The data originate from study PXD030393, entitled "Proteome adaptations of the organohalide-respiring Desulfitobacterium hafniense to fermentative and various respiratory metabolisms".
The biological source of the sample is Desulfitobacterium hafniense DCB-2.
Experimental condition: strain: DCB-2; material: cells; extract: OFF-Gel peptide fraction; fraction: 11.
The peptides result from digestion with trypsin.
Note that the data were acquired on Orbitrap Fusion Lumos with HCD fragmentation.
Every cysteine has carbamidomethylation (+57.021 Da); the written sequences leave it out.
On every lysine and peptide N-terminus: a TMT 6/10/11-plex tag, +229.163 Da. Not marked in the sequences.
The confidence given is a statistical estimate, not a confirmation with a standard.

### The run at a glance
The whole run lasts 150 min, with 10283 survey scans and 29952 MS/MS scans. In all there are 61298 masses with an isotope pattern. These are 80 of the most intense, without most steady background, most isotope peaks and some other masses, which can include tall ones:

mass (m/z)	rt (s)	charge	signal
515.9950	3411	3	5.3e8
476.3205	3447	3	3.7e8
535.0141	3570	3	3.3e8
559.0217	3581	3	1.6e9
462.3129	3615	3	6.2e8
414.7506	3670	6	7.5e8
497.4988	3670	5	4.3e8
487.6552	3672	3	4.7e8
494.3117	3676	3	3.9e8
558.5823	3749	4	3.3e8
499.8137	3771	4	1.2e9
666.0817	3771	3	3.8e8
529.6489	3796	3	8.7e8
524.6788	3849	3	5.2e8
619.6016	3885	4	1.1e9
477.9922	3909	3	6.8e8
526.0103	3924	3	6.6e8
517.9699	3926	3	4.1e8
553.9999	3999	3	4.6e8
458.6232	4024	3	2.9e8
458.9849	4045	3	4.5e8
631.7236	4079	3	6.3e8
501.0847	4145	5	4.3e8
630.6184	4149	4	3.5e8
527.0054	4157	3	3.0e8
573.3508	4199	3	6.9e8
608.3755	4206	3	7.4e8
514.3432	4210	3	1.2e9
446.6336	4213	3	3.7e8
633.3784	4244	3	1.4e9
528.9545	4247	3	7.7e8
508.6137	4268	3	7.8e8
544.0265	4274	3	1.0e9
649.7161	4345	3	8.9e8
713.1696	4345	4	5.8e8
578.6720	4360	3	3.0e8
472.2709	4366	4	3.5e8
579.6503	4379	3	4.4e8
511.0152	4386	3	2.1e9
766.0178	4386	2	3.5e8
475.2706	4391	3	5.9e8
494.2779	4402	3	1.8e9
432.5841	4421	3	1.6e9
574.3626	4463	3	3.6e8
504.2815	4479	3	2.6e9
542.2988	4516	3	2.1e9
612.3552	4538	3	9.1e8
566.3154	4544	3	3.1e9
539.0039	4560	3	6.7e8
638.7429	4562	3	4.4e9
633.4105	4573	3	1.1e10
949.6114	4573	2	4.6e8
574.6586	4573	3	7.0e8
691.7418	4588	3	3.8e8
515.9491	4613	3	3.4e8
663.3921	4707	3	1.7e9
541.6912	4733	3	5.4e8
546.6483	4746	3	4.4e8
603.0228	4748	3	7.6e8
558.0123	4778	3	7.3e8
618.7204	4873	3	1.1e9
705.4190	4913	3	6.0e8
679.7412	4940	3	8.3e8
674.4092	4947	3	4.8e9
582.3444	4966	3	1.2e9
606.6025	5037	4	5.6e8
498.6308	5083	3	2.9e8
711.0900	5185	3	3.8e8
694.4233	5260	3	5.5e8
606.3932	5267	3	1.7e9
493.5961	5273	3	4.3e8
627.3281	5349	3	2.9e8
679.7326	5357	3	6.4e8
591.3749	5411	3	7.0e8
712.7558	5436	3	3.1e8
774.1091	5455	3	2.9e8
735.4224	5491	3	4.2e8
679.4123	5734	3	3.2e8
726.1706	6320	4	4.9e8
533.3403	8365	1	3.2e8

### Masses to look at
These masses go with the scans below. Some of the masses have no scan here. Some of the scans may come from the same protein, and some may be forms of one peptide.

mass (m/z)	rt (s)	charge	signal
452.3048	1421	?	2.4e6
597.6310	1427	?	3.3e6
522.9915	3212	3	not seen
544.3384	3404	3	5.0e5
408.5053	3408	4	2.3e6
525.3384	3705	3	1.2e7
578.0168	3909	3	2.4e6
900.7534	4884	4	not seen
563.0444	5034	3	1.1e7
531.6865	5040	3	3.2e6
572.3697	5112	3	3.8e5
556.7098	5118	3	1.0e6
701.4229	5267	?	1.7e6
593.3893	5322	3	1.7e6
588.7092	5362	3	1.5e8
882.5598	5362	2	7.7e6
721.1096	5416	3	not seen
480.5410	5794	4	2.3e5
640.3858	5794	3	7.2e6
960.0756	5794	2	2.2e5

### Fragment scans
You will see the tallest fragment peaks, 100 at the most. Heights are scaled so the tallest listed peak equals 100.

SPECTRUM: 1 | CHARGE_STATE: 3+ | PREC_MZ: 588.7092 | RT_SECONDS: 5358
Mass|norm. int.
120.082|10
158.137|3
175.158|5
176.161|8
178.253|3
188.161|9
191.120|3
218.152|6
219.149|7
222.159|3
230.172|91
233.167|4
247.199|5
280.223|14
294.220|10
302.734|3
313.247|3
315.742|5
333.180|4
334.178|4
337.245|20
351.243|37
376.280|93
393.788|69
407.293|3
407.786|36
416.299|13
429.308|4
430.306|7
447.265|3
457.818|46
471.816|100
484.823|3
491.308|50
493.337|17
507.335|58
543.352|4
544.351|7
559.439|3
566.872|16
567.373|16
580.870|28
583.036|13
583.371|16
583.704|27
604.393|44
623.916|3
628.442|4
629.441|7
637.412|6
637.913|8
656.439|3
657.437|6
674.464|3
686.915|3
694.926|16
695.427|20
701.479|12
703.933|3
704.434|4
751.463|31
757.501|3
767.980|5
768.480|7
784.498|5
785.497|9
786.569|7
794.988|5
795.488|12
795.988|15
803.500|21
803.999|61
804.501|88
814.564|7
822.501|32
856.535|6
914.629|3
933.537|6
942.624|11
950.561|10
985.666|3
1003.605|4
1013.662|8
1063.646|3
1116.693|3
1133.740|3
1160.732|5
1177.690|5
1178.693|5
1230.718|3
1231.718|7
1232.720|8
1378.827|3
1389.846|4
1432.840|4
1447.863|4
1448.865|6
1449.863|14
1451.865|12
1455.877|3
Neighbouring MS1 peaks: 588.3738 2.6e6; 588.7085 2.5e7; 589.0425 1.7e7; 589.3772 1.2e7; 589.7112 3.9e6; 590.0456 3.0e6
Top candidate: KNLQAFLDK 99%
Protein: Rhodanese domain protein (Dhaf_1513, B8FP40)
Assigned peaks:
ion	m/z
b4^2+	471.816
y1	376.280
intact tag	230.172
b5^2+	507.335
y2	491.308
y3	604.393
b2^2+	351.243
b3^2+	407.786
y5	822.501
y4	751.463
b6^2+	580.870
precursor-NH3^3+ 13C2	583.704
b8^2+ 13C	695.427
precursor-NH3^3+ 13C	583.371
b8^2+	694.926
precursor-NH3^3+	583.036
b2	701.479
b4	942.624
imm(F)	120.082
b1^2+	294.220
y6	950.561
b7^2+ 13C	637.913
b5	1013.662
b3	814.564
a3	786.569
b7^2+	637.412
y6-NH3	933.537
y8 13C	1178.693
y8	1177.690
b6	1160.732
y7	1063.646
a4	914.629
a1	559.439
a5	985.666

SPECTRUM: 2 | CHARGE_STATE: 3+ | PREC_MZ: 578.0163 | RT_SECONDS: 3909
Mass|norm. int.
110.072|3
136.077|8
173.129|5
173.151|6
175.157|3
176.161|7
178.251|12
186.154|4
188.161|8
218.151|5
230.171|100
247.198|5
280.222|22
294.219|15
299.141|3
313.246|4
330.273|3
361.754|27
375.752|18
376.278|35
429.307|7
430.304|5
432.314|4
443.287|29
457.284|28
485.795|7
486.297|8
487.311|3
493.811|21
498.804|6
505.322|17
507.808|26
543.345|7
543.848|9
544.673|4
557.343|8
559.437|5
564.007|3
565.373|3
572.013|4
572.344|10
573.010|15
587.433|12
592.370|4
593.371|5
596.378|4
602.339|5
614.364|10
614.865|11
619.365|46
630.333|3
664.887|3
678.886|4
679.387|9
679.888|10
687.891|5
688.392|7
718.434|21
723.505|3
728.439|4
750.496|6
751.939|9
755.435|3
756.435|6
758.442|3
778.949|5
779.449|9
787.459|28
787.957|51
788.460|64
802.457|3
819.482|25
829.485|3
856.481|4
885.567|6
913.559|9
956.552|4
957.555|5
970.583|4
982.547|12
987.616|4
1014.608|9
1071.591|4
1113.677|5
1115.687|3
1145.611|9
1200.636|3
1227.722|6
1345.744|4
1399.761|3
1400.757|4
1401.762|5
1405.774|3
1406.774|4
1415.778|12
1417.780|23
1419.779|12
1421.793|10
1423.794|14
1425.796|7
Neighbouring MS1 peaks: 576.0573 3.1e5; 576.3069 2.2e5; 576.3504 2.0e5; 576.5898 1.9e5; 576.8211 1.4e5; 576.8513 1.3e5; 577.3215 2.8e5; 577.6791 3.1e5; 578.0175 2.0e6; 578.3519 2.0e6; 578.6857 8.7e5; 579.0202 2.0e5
Top candidate: KYYTVNEK 99%
Protein: Transcriptional regulator, PadR-like family (Dhaf_2191, B8FSL4)
Assigned peaks:
ion	m/z
intact tag	230.171
y3	619.365
y1	376.278
b3^2+	457.284
b4^2+	507.808
y5	819.482
y4	718.434
b2^2+	375.752
y2	505.322
b1^2+	294.219
y6	982.547
b1	587.433
b6^2+ 13C	614.865
precursor-NH3^3+	572.344
b6^2+	614.364
y7	1145.611
b3	913.559
b4	1014.608
b5^2+	557.343
imm(Y)	136.077
b4-H2O^2+	498.804
b2	750.496
b6	1227.722
a3	885.567
y3-NH3	602.339
b5	1113.677
a1	559.437
b7^2+	678.886
precursor-H2O^3+	572.013
y5-NH3	802.457
y2-H2O	487.311

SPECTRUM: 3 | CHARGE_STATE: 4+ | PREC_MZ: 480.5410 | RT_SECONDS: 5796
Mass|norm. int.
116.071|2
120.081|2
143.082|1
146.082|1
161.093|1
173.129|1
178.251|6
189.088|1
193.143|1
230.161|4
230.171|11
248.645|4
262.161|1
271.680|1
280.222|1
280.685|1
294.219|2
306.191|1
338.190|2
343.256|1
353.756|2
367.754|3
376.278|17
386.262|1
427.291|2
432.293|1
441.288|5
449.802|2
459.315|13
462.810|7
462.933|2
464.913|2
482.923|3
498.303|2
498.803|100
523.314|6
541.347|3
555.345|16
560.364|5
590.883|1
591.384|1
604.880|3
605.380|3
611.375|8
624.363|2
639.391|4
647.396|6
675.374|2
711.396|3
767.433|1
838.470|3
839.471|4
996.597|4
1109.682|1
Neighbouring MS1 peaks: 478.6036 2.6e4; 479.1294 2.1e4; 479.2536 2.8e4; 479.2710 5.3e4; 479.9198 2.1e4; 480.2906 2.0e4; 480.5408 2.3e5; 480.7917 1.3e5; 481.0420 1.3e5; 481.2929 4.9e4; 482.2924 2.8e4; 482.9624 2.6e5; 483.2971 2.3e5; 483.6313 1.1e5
Top candidate: KFFDLVSTM[Oxidation]K 99%
Protein: Aminotransferase (Dhaf_2403, B8FTJ7)
Assigned peaks:
ion	m/z
b4^2+	498.803
y1	376.278
b5^2+	555.345
y2-CH4SO	459.315
intact tag	230.171
y4-CH4SO	647.396
y2	523.314
b3^2+	441.288
y3-CH4SO	560.364
y2-CH4SO^2+	230.161
b7-H2O^2+	639.391
b4	996.597
b2^2+	367.754
b6^2+ 13C	605.380
b6^2+	604.880
y4	711.396
imm(F)	120.081
b1^2+	294.219
y3	624.363
y2^2+	262.161
int(ST-CO)	161.093
int(ST)	189.088
b5	1109.682

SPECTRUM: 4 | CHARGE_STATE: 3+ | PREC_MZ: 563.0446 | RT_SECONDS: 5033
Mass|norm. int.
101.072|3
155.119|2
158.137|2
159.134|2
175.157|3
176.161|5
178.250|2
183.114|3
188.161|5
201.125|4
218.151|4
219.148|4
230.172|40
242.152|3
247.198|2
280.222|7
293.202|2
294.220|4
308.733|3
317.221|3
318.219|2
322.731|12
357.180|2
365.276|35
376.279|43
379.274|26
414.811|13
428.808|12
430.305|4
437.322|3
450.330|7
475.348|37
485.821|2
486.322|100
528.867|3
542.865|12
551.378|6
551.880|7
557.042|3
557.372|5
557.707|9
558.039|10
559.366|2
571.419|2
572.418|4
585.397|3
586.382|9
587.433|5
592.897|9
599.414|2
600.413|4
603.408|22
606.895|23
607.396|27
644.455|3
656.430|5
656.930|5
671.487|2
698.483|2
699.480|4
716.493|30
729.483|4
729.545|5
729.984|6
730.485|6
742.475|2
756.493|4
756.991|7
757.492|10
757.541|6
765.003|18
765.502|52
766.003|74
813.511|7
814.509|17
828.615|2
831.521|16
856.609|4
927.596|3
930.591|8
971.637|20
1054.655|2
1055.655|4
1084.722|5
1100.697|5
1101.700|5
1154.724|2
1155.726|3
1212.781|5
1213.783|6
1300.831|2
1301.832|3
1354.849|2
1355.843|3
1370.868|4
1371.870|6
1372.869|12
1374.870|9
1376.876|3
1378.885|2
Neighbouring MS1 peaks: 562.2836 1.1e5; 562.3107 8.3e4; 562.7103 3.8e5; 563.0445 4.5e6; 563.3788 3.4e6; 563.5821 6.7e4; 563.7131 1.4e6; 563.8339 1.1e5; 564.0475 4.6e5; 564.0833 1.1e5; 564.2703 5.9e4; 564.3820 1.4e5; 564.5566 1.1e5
Top candidate: KGLVDLQVK 99%
Protein: Uncharacterized protein (Dhaf_1512, B8FP39)
Assigned peaks:
ion	m/z
b5^2+	486.322
y1	376.279
intact tag	230.172
y2	475.348
y4	716.493
b7^2+ 13C	607.396
b3^2+	379.274
b7^2+	606.895
y3	603.408
b5	971.637
y5	831.521
b6^2+	542.865
b2^2+	322.731
b4^2+	428.808
precursor-NH3^3+ 13C2	558.039
y3-NH3	586.382
precursor-NH3^3+ 13C	557.707
y6	930.591
y5-H2O	813.511
b7 13C	1213.783
b3	757.541
y8 13C	1101.700
precursor-NH3^3+	557.372
b8^2+ 13C	656.930
b8^2+	656.430
b6	1084.722
b1	587.433
a3	729.545
b7	1212.781
y8	1100.697
b4	856.609
b1^2+	294.220
b2	644.455
precursor-H2O^3+	557.042
y3-H2O	585.397
int(LQ)	242.152
imm(Q)	101.072
y4-H2O	698.483
int(DLQ)	357.180
a4	828.615

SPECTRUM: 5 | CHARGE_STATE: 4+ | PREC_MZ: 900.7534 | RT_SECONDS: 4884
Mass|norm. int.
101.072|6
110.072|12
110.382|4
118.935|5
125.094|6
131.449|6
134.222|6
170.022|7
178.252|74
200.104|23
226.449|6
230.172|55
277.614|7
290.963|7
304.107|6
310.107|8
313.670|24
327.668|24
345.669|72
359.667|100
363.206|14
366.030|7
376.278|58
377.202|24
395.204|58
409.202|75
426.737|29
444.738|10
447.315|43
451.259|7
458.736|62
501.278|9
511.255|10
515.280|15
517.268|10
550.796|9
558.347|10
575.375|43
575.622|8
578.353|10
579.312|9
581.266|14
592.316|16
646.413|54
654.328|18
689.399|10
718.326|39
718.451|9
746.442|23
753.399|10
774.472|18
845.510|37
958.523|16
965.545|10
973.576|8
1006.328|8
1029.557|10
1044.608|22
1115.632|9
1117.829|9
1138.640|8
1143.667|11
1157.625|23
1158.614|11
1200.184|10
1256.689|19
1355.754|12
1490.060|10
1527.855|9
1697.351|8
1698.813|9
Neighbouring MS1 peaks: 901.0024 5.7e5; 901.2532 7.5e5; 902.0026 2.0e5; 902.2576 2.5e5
Top candidate: M[Oxidation]GM[Oxidation]HVVIATPAGYKPDAQVVAQAQAQAK 99%
Protein: Ornithine carbamoyltransferase (Dhaf_0794, B8FWX1)
Assigned peaks:
ion	m/z
b4^2+	359.667
b5^2+	409.202
b6^2+	458.736
y1	376.278
intact tag	230.172
y4	646.413
y2	447.315
y3	575.375
b4	718.326
y6	845.510
int(PAGYK)	746.442
int(AQ)	200.104
y8	1044.608
b4-CH4SO	654.328
y5	774.472
b9-H2O^2+	592.316
b7^2+	515.280
b3	581.266
imm(H)	110.072
y9	1143.667
b3-CH4SO	517.268
b5-CH4SO	753.399
b7	1029.557
int(GYK)	578.353
int(PDAQV)	511.255
y19^2+	1200.184
y3-NH3	558.347
b7-CH4SO	965.545
b8^2+	550.796
y7	973.576
imm(Q)	101.072

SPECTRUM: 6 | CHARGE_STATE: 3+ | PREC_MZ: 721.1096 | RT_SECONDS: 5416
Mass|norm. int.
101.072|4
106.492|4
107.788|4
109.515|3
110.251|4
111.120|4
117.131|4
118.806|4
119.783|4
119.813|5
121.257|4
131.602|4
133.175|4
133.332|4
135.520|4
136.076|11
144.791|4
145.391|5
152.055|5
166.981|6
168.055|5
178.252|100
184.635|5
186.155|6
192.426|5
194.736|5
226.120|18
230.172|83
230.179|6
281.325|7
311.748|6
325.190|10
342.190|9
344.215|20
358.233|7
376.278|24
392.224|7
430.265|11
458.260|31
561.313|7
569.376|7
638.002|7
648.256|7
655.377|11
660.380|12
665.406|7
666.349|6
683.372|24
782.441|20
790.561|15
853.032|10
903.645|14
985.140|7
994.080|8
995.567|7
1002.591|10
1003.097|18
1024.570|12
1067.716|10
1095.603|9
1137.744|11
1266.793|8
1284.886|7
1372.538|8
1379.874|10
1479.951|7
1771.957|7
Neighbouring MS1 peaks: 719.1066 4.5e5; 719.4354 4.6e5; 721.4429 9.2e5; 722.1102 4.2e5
Top candidate: NNPQVIEAYLGKK 99%
Protein: ABC transporter related (Dhaf_4923, B8G0I1)
Assigned peaks:
ion	m/z
intact tag	230.172
b2	458.260
y1	376.278
b4	683.372
b5	782.441
b1	344.215
y3	790.561
y4	903.645
b7	1024.570
y6	1137.744
a4	655.377
a2	430.265
imm(Y)	136.076
int(PQV)	325.190
y8	1379.874
b8	1095.603
y7	1266.793
y6^2+	569.376
b4-NH3	666.349
imm(Q)	101.072

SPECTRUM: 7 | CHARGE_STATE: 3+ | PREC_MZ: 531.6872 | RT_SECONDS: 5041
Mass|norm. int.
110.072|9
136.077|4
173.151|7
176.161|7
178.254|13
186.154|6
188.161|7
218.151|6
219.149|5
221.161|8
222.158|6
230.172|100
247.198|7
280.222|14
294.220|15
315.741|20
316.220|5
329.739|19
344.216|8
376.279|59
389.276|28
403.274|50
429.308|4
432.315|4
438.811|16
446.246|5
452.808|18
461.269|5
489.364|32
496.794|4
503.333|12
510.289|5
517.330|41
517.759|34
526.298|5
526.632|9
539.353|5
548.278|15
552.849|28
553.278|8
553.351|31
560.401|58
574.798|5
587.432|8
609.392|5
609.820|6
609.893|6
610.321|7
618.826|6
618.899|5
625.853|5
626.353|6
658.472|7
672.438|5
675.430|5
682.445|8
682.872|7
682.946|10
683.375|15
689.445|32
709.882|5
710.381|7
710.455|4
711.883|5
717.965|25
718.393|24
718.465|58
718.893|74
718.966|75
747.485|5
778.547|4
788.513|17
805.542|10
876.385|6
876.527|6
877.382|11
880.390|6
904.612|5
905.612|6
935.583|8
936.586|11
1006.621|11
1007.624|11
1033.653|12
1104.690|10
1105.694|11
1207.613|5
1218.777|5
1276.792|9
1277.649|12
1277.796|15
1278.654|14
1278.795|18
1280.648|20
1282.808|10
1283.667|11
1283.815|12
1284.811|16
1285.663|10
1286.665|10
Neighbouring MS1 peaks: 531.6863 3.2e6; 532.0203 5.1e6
Top candidate: KAFVEALK 99%
Protein: TIGR02678 family protein (Dhaf_2034, B8FRF6)
Assigned peaks:
ion	m/z
intact tag	230.172
y1	376.279
y3	560.401
b3^2+	403.274
b5^2+	517.330
y2	489.364
y4	689.445
b6^2+ 13C	553.351
b6^2+	552.849
b2^2+	329.739
b4^2+	452.808
y5	788.513
b1^2+	294.220
b5	1033.653
y7 13C	1007.624
y7	1006.621
b6 13C	1105.694
b6	1104.690
b3	805.542
b1	587.432
y6	935.583
b2	658.472
b7^2+ 13C	609.893
b4	904.612
b7^2+	609.392

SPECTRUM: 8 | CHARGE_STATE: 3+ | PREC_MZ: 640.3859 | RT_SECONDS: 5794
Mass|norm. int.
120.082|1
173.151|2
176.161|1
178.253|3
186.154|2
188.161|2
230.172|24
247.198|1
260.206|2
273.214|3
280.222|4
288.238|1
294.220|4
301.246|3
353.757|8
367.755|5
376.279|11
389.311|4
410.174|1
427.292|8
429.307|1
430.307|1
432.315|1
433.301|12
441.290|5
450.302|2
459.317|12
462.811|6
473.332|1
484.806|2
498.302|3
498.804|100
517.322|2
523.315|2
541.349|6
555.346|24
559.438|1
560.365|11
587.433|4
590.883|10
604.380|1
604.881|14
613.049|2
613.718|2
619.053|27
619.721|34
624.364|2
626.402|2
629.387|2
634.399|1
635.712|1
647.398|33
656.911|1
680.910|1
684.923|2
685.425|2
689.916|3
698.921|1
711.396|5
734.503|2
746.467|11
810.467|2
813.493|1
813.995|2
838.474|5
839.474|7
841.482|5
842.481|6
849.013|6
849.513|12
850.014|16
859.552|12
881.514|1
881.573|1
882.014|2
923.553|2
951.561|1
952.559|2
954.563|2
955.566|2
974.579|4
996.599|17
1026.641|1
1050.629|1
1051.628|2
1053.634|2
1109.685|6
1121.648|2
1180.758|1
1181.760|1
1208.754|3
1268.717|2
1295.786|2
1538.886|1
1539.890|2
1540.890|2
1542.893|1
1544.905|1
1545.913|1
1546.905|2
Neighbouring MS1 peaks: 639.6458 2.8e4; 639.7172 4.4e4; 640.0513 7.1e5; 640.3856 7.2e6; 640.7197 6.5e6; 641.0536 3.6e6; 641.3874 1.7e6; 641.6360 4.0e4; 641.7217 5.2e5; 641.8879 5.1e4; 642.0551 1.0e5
The same neutral mass as scan 3, at another charge and at about the same time. The peaks in common include scan 3's b4^2+, b5, b5^2+, b6^2+, y1, y2, y3 and y4.
Top candidate: KFFDLVSTM[Oxidation]K 99%
Protein: Aminotransferase (Dhaf_2403, B8FTJ7)
Assigned peaks:
ion	m/z
b4^2+	498.804
y4-CH4SO	647.398
precursor-CH4SO^3+	619.053
b5^2+	555.346
intact tag	230.172
b4	996.599
b6^2+	604.881
y2-CH4SO	459.317
y6-CH4SO	859.552
y1	376.279
y3-CH4SO	560.365
y5-CH4SO	746.467
b5	1109.685
b2^2+	367.755
y4	711.396
b3^2+	441.290
y7-CH4SO	974.579
b1^2+	294.220
b1	587.433
b6	1208.754
b8-H2O^2+	689.916
y2	523.315
y8-CH4SO	1121.648
y3	624.364
y9-CH4SO	1268.717
y5	810.467
y6	923.553
b7	1295.786
b2	734.503
b3	881.573
int(FFD)	410.174
imm(F)	120.082
a1	559.438
a6 13C	1181.760
b8^2+	698.921
a6	1180.758

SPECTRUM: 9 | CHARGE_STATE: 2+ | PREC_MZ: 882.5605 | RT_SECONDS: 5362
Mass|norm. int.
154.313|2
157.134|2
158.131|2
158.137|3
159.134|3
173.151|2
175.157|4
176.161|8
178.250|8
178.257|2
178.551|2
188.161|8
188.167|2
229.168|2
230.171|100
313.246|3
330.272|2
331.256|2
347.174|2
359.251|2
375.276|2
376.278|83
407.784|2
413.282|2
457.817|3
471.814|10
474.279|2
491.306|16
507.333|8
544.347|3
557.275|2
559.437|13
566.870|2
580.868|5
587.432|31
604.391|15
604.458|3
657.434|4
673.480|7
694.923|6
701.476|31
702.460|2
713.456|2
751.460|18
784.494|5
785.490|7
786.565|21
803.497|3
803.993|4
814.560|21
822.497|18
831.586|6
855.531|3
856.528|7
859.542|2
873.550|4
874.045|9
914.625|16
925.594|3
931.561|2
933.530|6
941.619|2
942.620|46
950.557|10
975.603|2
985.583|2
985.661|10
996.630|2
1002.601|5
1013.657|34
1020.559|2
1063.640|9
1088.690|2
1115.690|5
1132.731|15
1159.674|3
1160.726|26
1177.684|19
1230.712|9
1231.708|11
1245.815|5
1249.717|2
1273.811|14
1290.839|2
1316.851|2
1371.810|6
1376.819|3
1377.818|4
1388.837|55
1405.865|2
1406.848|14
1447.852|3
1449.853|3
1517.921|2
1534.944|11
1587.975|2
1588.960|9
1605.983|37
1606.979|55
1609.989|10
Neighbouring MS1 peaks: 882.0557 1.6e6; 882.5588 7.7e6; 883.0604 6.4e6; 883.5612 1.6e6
Same neutral mass as scan 1, at another charge and at about the same time. Recurring here: scan 1's y1, y2, y3, y4, y5, y6, y7 and y8.
Top candidate: KNLQAFLDK 99%
Protein: Rhodanese domain protein (Dhaf_1513, B8FP40)
Assigned peaks:
ion	m/z
intact tag	230.171
y1	376.278
b8	1388.837
b4	942.620
b5	1013.657
b2	701.476
b1	587.432
b6	1160.726
a3	786.565
b3	814.560
y8	1177.684
y4	751.460
y5	822.497
y2	491.306
a4	914.625
y3	604.391
a6	1132.731
b7	1273.811
a1	559.437
b4^2+	471.814
a5	985.661
y6	950.557
y7	1063.640
precursor-NH3^2+	874.045
b5^2+	507.333
a2	673.480
b8^2+	694.923
b8-NH3	1371.810
y6-NH3	933.530
b6^2+	580.868
a7	1245.815
precursor-H2O^2+	873.550
y8-H2O	1159.674
b4-NH3	925.594
y1-NH3	359.251
y2-NH3	474.279
b5-NH3	996.630
int(QAF)	347.174

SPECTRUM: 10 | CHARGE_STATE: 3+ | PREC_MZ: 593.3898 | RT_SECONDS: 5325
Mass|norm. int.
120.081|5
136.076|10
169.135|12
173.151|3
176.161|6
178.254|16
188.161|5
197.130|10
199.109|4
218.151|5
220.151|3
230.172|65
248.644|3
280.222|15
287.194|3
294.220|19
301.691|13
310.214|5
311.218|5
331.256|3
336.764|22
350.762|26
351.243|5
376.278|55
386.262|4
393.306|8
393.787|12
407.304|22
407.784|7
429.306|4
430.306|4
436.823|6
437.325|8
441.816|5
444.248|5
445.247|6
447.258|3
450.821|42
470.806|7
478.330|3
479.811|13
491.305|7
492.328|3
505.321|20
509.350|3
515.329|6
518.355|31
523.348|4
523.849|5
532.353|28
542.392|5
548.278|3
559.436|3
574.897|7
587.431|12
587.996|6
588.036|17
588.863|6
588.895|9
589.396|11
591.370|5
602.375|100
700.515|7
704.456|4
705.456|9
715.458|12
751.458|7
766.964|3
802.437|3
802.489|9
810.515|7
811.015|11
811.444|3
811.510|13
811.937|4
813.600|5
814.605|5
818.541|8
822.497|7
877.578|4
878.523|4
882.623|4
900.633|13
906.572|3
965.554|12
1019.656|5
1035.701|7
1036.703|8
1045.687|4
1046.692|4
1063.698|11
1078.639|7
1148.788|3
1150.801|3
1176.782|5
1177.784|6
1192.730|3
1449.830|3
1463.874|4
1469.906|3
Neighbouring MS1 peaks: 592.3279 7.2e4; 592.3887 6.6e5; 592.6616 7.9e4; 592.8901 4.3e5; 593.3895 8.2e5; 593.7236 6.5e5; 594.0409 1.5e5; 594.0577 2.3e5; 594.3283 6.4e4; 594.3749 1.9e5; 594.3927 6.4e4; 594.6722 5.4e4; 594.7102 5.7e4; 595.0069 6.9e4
Top candidate: KIISYLPEK 99%
Protein: ABC transporter related (Dhaf_2548, B8FV66)
Assigned peaks:
ion	m/z
y3	602.375
intact tag	230.172
y1	376.278
b4^2+	450.821
b5^2+	532.353
b2^2+	350.762
b3^2+	407.304
y2	505.321
b1^2+	294.220
b4	900.633
y3^2+	301.691
y6	965.554
b1	587.431
y4	715.458
b5	1063.698
b6^2+ 13C	589.396
imm(Y)	136.076
b6^2+	588.895
a5 13C	1036.703
a5	1035.701
y7	1078.639
b2	700.515
b6 13C	1177.784
b3 13C	814.605
b3	813.600
b6	1176.782
b4-H2O^2+	441.816
b5-H2O^2+ 13C	523.849
y5	878.523
b5-H2O 13C	1046.692
b5-H2O	1045.687
b5-H2O^2+	523.348
b4-H2O	882.623
a6	1148.788
a1	559.436

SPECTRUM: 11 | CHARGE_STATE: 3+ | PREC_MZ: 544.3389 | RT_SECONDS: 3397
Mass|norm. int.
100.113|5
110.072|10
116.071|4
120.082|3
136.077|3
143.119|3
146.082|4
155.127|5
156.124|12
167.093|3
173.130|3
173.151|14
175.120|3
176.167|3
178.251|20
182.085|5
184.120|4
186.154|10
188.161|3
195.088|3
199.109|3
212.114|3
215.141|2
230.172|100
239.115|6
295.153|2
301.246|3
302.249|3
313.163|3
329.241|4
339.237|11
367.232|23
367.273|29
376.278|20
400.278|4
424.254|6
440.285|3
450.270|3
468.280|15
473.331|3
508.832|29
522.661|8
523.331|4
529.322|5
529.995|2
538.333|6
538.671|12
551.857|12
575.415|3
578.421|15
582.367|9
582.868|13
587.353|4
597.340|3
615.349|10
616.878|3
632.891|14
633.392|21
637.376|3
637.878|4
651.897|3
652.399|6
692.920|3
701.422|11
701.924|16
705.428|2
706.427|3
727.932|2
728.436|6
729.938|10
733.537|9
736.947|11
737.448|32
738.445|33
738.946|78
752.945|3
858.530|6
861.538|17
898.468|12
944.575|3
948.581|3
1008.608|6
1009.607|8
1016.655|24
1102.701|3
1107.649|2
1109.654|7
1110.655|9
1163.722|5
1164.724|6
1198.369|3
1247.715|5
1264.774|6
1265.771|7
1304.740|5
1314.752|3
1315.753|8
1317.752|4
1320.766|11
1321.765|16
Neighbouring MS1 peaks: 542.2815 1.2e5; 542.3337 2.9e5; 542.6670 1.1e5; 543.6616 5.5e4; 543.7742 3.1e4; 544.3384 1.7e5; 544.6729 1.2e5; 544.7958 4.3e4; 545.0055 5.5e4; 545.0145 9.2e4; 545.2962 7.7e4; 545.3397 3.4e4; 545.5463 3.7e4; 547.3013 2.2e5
Top candidate: HTFPADKK 90%
Protein: Arylsulfotransferase (Dhaf_3734, B8FRJ0)
Assigned peaks:
ion	m/z
intact tag	230.172
y2^2+	367.273
y5^2+	508.832
y5	1016.655
b1	367.232
y7^2+ 13C	633.392
y1	376.278
b2	468.280
y7^2+	632.891
b6	898.468
a1	339.237
b3	615.349
imm(H)	110.072
y2	733.537
y6^2+	582.367
y7 13C	1265.771
y6 13C	1164.724
precursor-H2O^3+	538.333
y7	1264.774
y6	1163.722
a3	587.353
b1^2+	184.120
a2	440.285
imm(F)	120.082
b2-H2O	450.270
b3-H2O	597.340

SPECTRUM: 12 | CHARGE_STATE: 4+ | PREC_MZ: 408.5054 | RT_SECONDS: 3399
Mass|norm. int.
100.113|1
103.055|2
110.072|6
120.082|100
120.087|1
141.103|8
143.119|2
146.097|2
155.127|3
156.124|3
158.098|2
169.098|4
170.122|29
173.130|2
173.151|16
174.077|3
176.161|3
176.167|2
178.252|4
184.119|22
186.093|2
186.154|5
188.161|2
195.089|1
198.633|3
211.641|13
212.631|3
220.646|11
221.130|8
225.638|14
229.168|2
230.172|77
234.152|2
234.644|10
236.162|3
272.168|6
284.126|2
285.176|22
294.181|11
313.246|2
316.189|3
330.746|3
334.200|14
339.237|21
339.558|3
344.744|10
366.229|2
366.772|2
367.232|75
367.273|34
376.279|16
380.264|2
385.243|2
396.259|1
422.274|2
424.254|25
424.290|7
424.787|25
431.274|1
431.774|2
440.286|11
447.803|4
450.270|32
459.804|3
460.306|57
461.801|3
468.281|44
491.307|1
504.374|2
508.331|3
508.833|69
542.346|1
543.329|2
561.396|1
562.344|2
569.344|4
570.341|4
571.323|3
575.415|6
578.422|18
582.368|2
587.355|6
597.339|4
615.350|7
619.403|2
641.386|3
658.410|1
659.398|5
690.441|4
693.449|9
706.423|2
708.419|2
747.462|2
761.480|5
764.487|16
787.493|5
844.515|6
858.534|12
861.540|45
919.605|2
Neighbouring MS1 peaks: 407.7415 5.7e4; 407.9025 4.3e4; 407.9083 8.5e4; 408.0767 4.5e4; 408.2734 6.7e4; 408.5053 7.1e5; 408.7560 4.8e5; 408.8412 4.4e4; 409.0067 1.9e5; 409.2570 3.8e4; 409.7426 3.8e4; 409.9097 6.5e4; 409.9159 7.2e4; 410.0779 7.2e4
Same neutral mass as scan 11, at another charge and at about the same time. Shared peaks include scan 11's b1, b1^2+, b2, b3, y1, y2^2+, y5^2+ and y6^2+.
Top candidate: HTFPADKK 99%
Protein: Arylsulfotransferase (Dhaf_3734, B8FRJ0)
Assigned peaks:
ion	m/z
imm(F)	120.082
intact tag	230.172
b1	367.232
y5^2+	508.833
y4^2+	460.306
b2	468.281
y2^2+	367.273
b2-H2O	450.270
y3^2+	424.787
b1^2+	184.119
a1	339.237
y1	376.279
b2-H2O^2+	225.638
a2	440.286
b2^2+	234.644
int(PA-CO)	141.103
b3	615.350
a3	587.355
imm(H)	110.072
b3-H2O	597.339
int(PA)	169.098
y5^3+	339.558
int(PADK)	641.386
int(PAD)	284.126
y4	919.605
y6^2+	582.368

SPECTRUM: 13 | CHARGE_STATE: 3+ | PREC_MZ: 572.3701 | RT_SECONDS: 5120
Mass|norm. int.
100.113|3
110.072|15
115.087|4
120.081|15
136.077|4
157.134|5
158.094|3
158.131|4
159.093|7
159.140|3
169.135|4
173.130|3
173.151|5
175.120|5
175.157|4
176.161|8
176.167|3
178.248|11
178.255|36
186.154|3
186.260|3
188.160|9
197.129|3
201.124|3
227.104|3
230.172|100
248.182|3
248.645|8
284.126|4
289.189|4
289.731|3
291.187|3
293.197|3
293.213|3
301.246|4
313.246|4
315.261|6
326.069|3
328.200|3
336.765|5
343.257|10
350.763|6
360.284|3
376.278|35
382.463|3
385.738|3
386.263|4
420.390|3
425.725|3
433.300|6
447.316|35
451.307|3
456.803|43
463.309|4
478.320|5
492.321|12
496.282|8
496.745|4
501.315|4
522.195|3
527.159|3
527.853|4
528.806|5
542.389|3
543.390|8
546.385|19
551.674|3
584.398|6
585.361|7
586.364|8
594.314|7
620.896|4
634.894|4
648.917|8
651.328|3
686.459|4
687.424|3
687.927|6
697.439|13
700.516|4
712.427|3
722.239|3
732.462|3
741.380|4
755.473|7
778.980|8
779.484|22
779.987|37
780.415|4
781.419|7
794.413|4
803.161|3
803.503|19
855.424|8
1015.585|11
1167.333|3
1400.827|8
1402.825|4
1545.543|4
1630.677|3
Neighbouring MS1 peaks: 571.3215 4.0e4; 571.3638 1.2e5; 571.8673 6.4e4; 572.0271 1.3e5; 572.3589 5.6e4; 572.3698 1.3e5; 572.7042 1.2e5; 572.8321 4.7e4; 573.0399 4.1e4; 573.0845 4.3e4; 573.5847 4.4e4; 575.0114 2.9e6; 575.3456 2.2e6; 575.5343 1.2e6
Top candidate: LKPDAWVAK 95%
Protein: Rhodanese domain protein (Dhaf_1513, B8FP40)
Assigned peaks:
ion	m/z
intact tag	230.172
b4^2+	456.803
y1	376.278
y2	447.316
y5	803.503
y3	546.385
b5^2+	492.321
y7	1015.585
b1	343.257
b6^2+	585.361
imm(W)	159.093
a1	315.261
b2^2+	350.763
int(PDA)	284.126
b2	700.516
b7^2+	634.894
y4	732.462

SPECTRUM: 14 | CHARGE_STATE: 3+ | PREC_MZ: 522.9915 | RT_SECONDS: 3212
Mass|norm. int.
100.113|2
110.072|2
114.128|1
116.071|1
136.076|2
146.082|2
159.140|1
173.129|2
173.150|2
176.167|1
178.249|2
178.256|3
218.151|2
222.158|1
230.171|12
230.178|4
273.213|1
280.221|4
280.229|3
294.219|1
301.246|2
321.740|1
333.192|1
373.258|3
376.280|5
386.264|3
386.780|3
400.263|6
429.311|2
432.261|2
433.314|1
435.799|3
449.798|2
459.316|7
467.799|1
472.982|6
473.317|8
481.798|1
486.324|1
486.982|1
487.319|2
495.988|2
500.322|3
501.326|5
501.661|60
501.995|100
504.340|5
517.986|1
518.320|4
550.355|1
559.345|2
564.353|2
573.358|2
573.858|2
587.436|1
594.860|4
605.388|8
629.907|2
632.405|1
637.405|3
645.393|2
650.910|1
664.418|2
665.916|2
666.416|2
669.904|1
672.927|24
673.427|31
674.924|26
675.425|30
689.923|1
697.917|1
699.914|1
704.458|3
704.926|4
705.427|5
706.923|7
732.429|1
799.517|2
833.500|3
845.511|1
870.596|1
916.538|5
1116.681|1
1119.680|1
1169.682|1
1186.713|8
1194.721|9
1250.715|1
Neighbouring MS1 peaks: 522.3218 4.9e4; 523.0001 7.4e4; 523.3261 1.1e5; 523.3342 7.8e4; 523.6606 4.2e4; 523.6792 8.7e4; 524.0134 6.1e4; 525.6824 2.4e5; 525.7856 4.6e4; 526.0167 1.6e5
Top candidate: KM[Oxidation]EVTQK 90%
Protein: Pyridoxamine 5'-phosphate oxidase-related FMN-binding (Dhaf_0013, B8FXX7)
Assigned peaks:
ion	m/z
precursor-CH4SO^3+ 13C	501.995
precursor-CH4SO^3+	501.661
intact tag	230.171
y3	605.388
y1	376.280
y2	504.340
y6-CH4SO	916.538
y4	704.458
y5	833.500
b3^2+	432.261
b3-CH4SO	799.517
b3-H2O	845.511
b1^2+	294.219
b1	587.436
b4^2+	481.798

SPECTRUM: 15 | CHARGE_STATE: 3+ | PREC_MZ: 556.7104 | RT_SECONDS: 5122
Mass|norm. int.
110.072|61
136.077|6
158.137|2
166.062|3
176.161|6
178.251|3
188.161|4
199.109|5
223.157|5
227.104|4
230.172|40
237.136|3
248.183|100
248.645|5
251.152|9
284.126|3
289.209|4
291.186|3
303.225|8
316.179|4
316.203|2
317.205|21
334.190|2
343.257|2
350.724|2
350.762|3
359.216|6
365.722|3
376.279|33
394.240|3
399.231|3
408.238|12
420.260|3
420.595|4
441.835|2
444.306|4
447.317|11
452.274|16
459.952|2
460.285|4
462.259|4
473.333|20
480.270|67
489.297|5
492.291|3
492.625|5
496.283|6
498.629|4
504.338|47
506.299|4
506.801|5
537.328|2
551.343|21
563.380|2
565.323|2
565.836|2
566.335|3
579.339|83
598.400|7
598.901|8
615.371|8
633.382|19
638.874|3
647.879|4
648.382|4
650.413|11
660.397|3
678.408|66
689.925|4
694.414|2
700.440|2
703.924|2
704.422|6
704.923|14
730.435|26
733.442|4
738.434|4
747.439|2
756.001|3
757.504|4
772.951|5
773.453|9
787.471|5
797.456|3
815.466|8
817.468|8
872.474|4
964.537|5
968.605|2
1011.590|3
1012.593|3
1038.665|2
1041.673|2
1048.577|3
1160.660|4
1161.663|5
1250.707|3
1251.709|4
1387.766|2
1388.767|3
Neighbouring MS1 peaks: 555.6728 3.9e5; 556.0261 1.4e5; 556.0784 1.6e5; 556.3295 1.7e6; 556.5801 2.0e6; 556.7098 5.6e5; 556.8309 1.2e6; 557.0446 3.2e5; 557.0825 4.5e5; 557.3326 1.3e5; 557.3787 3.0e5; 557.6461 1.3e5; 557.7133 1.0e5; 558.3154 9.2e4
Top candidate: no confident match

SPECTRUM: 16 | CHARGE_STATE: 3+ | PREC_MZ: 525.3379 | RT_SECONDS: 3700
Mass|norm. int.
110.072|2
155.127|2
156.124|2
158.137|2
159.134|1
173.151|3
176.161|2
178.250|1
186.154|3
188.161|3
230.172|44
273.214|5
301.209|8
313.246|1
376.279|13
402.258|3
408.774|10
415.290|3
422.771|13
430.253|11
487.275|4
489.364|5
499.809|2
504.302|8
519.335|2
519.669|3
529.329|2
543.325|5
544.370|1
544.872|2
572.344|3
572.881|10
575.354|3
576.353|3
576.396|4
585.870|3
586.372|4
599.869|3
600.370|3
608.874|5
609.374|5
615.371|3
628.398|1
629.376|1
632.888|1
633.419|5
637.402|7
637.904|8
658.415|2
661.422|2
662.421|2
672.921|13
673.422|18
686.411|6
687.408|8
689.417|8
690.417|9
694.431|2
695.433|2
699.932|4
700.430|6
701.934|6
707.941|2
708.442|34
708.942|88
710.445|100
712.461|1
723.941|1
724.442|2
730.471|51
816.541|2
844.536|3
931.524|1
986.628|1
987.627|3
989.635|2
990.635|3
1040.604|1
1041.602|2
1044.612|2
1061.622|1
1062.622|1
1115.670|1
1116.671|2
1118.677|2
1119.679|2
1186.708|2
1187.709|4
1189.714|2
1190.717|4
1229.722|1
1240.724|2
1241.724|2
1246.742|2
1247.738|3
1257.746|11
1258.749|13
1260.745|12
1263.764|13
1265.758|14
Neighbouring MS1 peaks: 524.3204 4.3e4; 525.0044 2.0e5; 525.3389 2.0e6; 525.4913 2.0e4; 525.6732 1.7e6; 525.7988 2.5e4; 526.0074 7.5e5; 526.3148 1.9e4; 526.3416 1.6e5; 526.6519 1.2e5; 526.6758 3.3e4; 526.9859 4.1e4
Top candidate: AEGKPGSLK 99%
Protein: GCN5-related N-acetyltransferase (Dhaf_0240, B8G0N9)
Assigned peaks:
ion	m/z
y5	730.471
intact tag	230.172
b4^2+	422.771
y1	376.279
b2	430.253
y7^2+	572.881
y8^2+ 13C	637.904
b1	301.209
y8^2+	637.402
y2	489.364
y4	633.419
b7^2+	543.325
a1	273.214
y3	576.396
b3	487.275
b8^2+ 13C	600.370
b8^2+	599.869
b4	844.536
a2	402.258
precursor-H2O^3+ 13C	519.669
b6^2+	499.809
a4	816.541
precursor-H2O^3+	519.335
y6^2+ 13C	544.872
y5-H2O	712.461
y8-H2O^2+	628.398
y6^2+	544.370

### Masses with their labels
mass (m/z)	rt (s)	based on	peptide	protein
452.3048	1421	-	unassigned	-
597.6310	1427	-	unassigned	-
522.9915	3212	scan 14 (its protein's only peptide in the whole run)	KM[Oxidation]EVTQK	Pyridoxamine 5'-phosphate oxidase-related FMN-binding (B8FXX7) (rests on one peptide)
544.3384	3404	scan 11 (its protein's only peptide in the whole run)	HTFPADKK	Arylsulfotransferase (B8FRJ0) (rests on one peptide)
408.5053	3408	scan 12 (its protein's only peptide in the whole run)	HTFPADKK	Arylsulfotransferase (B8FRJ0) (rests on one peptide)
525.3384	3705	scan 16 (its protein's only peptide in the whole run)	AEGKPGSLK	GCN5-related N-acetyltransferase (B8G0N9) (rests on one peptide)
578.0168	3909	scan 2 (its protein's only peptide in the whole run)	KYYTVNEK	Transcriptional regulator, PadR-like family (B8FSL4) (rests on one peptide)
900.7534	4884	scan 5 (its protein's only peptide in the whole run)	M[Oxidation]GM[Oxidation]HVVIATPAGYKPDAQVVAQAQAQAK	Ornithine carbamoyltransferase (B8FWX1) (rests on one peptide)
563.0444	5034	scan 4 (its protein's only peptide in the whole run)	KGLVDLQVK	Uncharacterized protein (B8FP39) (rests on one peptide)
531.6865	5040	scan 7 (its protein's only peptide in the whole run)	KAFVEALK	TIGR02678 family protein (B8FRF6) (rests on one peptide)
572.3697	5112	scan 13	LKPDAWVAK	Rhodanese domain protein (B8FP40)
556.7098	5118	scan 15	unassigned	-
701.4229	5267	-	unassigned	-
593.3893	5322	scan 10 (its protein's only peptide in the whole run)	KIISYLPEK	ABC transporter related (B8FV66) (rests on one peptide)
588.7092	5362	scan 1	KNLQAFLDK	Rhodanese domain protein (B8FP40)
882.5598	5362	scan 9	KNLQAFLDK	Rhodanese domain protein (B8FP40)
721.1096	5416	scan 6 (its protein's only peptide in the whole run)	NNPQVIEAYLGKK	ABC transporter related (B8G0I1) (rests on one peptide)
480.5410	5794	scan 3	KFFDLVSTM[Oxidation]K	Aminotransferase (B8FTJ7)
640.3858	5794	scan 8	KFFDLVSTM[Oxidation]K	Aminotransferase (B8FTJ7)
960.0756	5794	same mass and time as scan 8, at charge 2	KFFDLVSTM[Oxidation]K	Aminotransferase (B8FTJ7)

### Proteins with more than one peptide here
- Scans 1, 9 and 13: 2 peptides of Rhodanese domain protein (Dhaf_1513, B8FP40). These scans cover residues 148-156 and 188-196 of its 298 residues.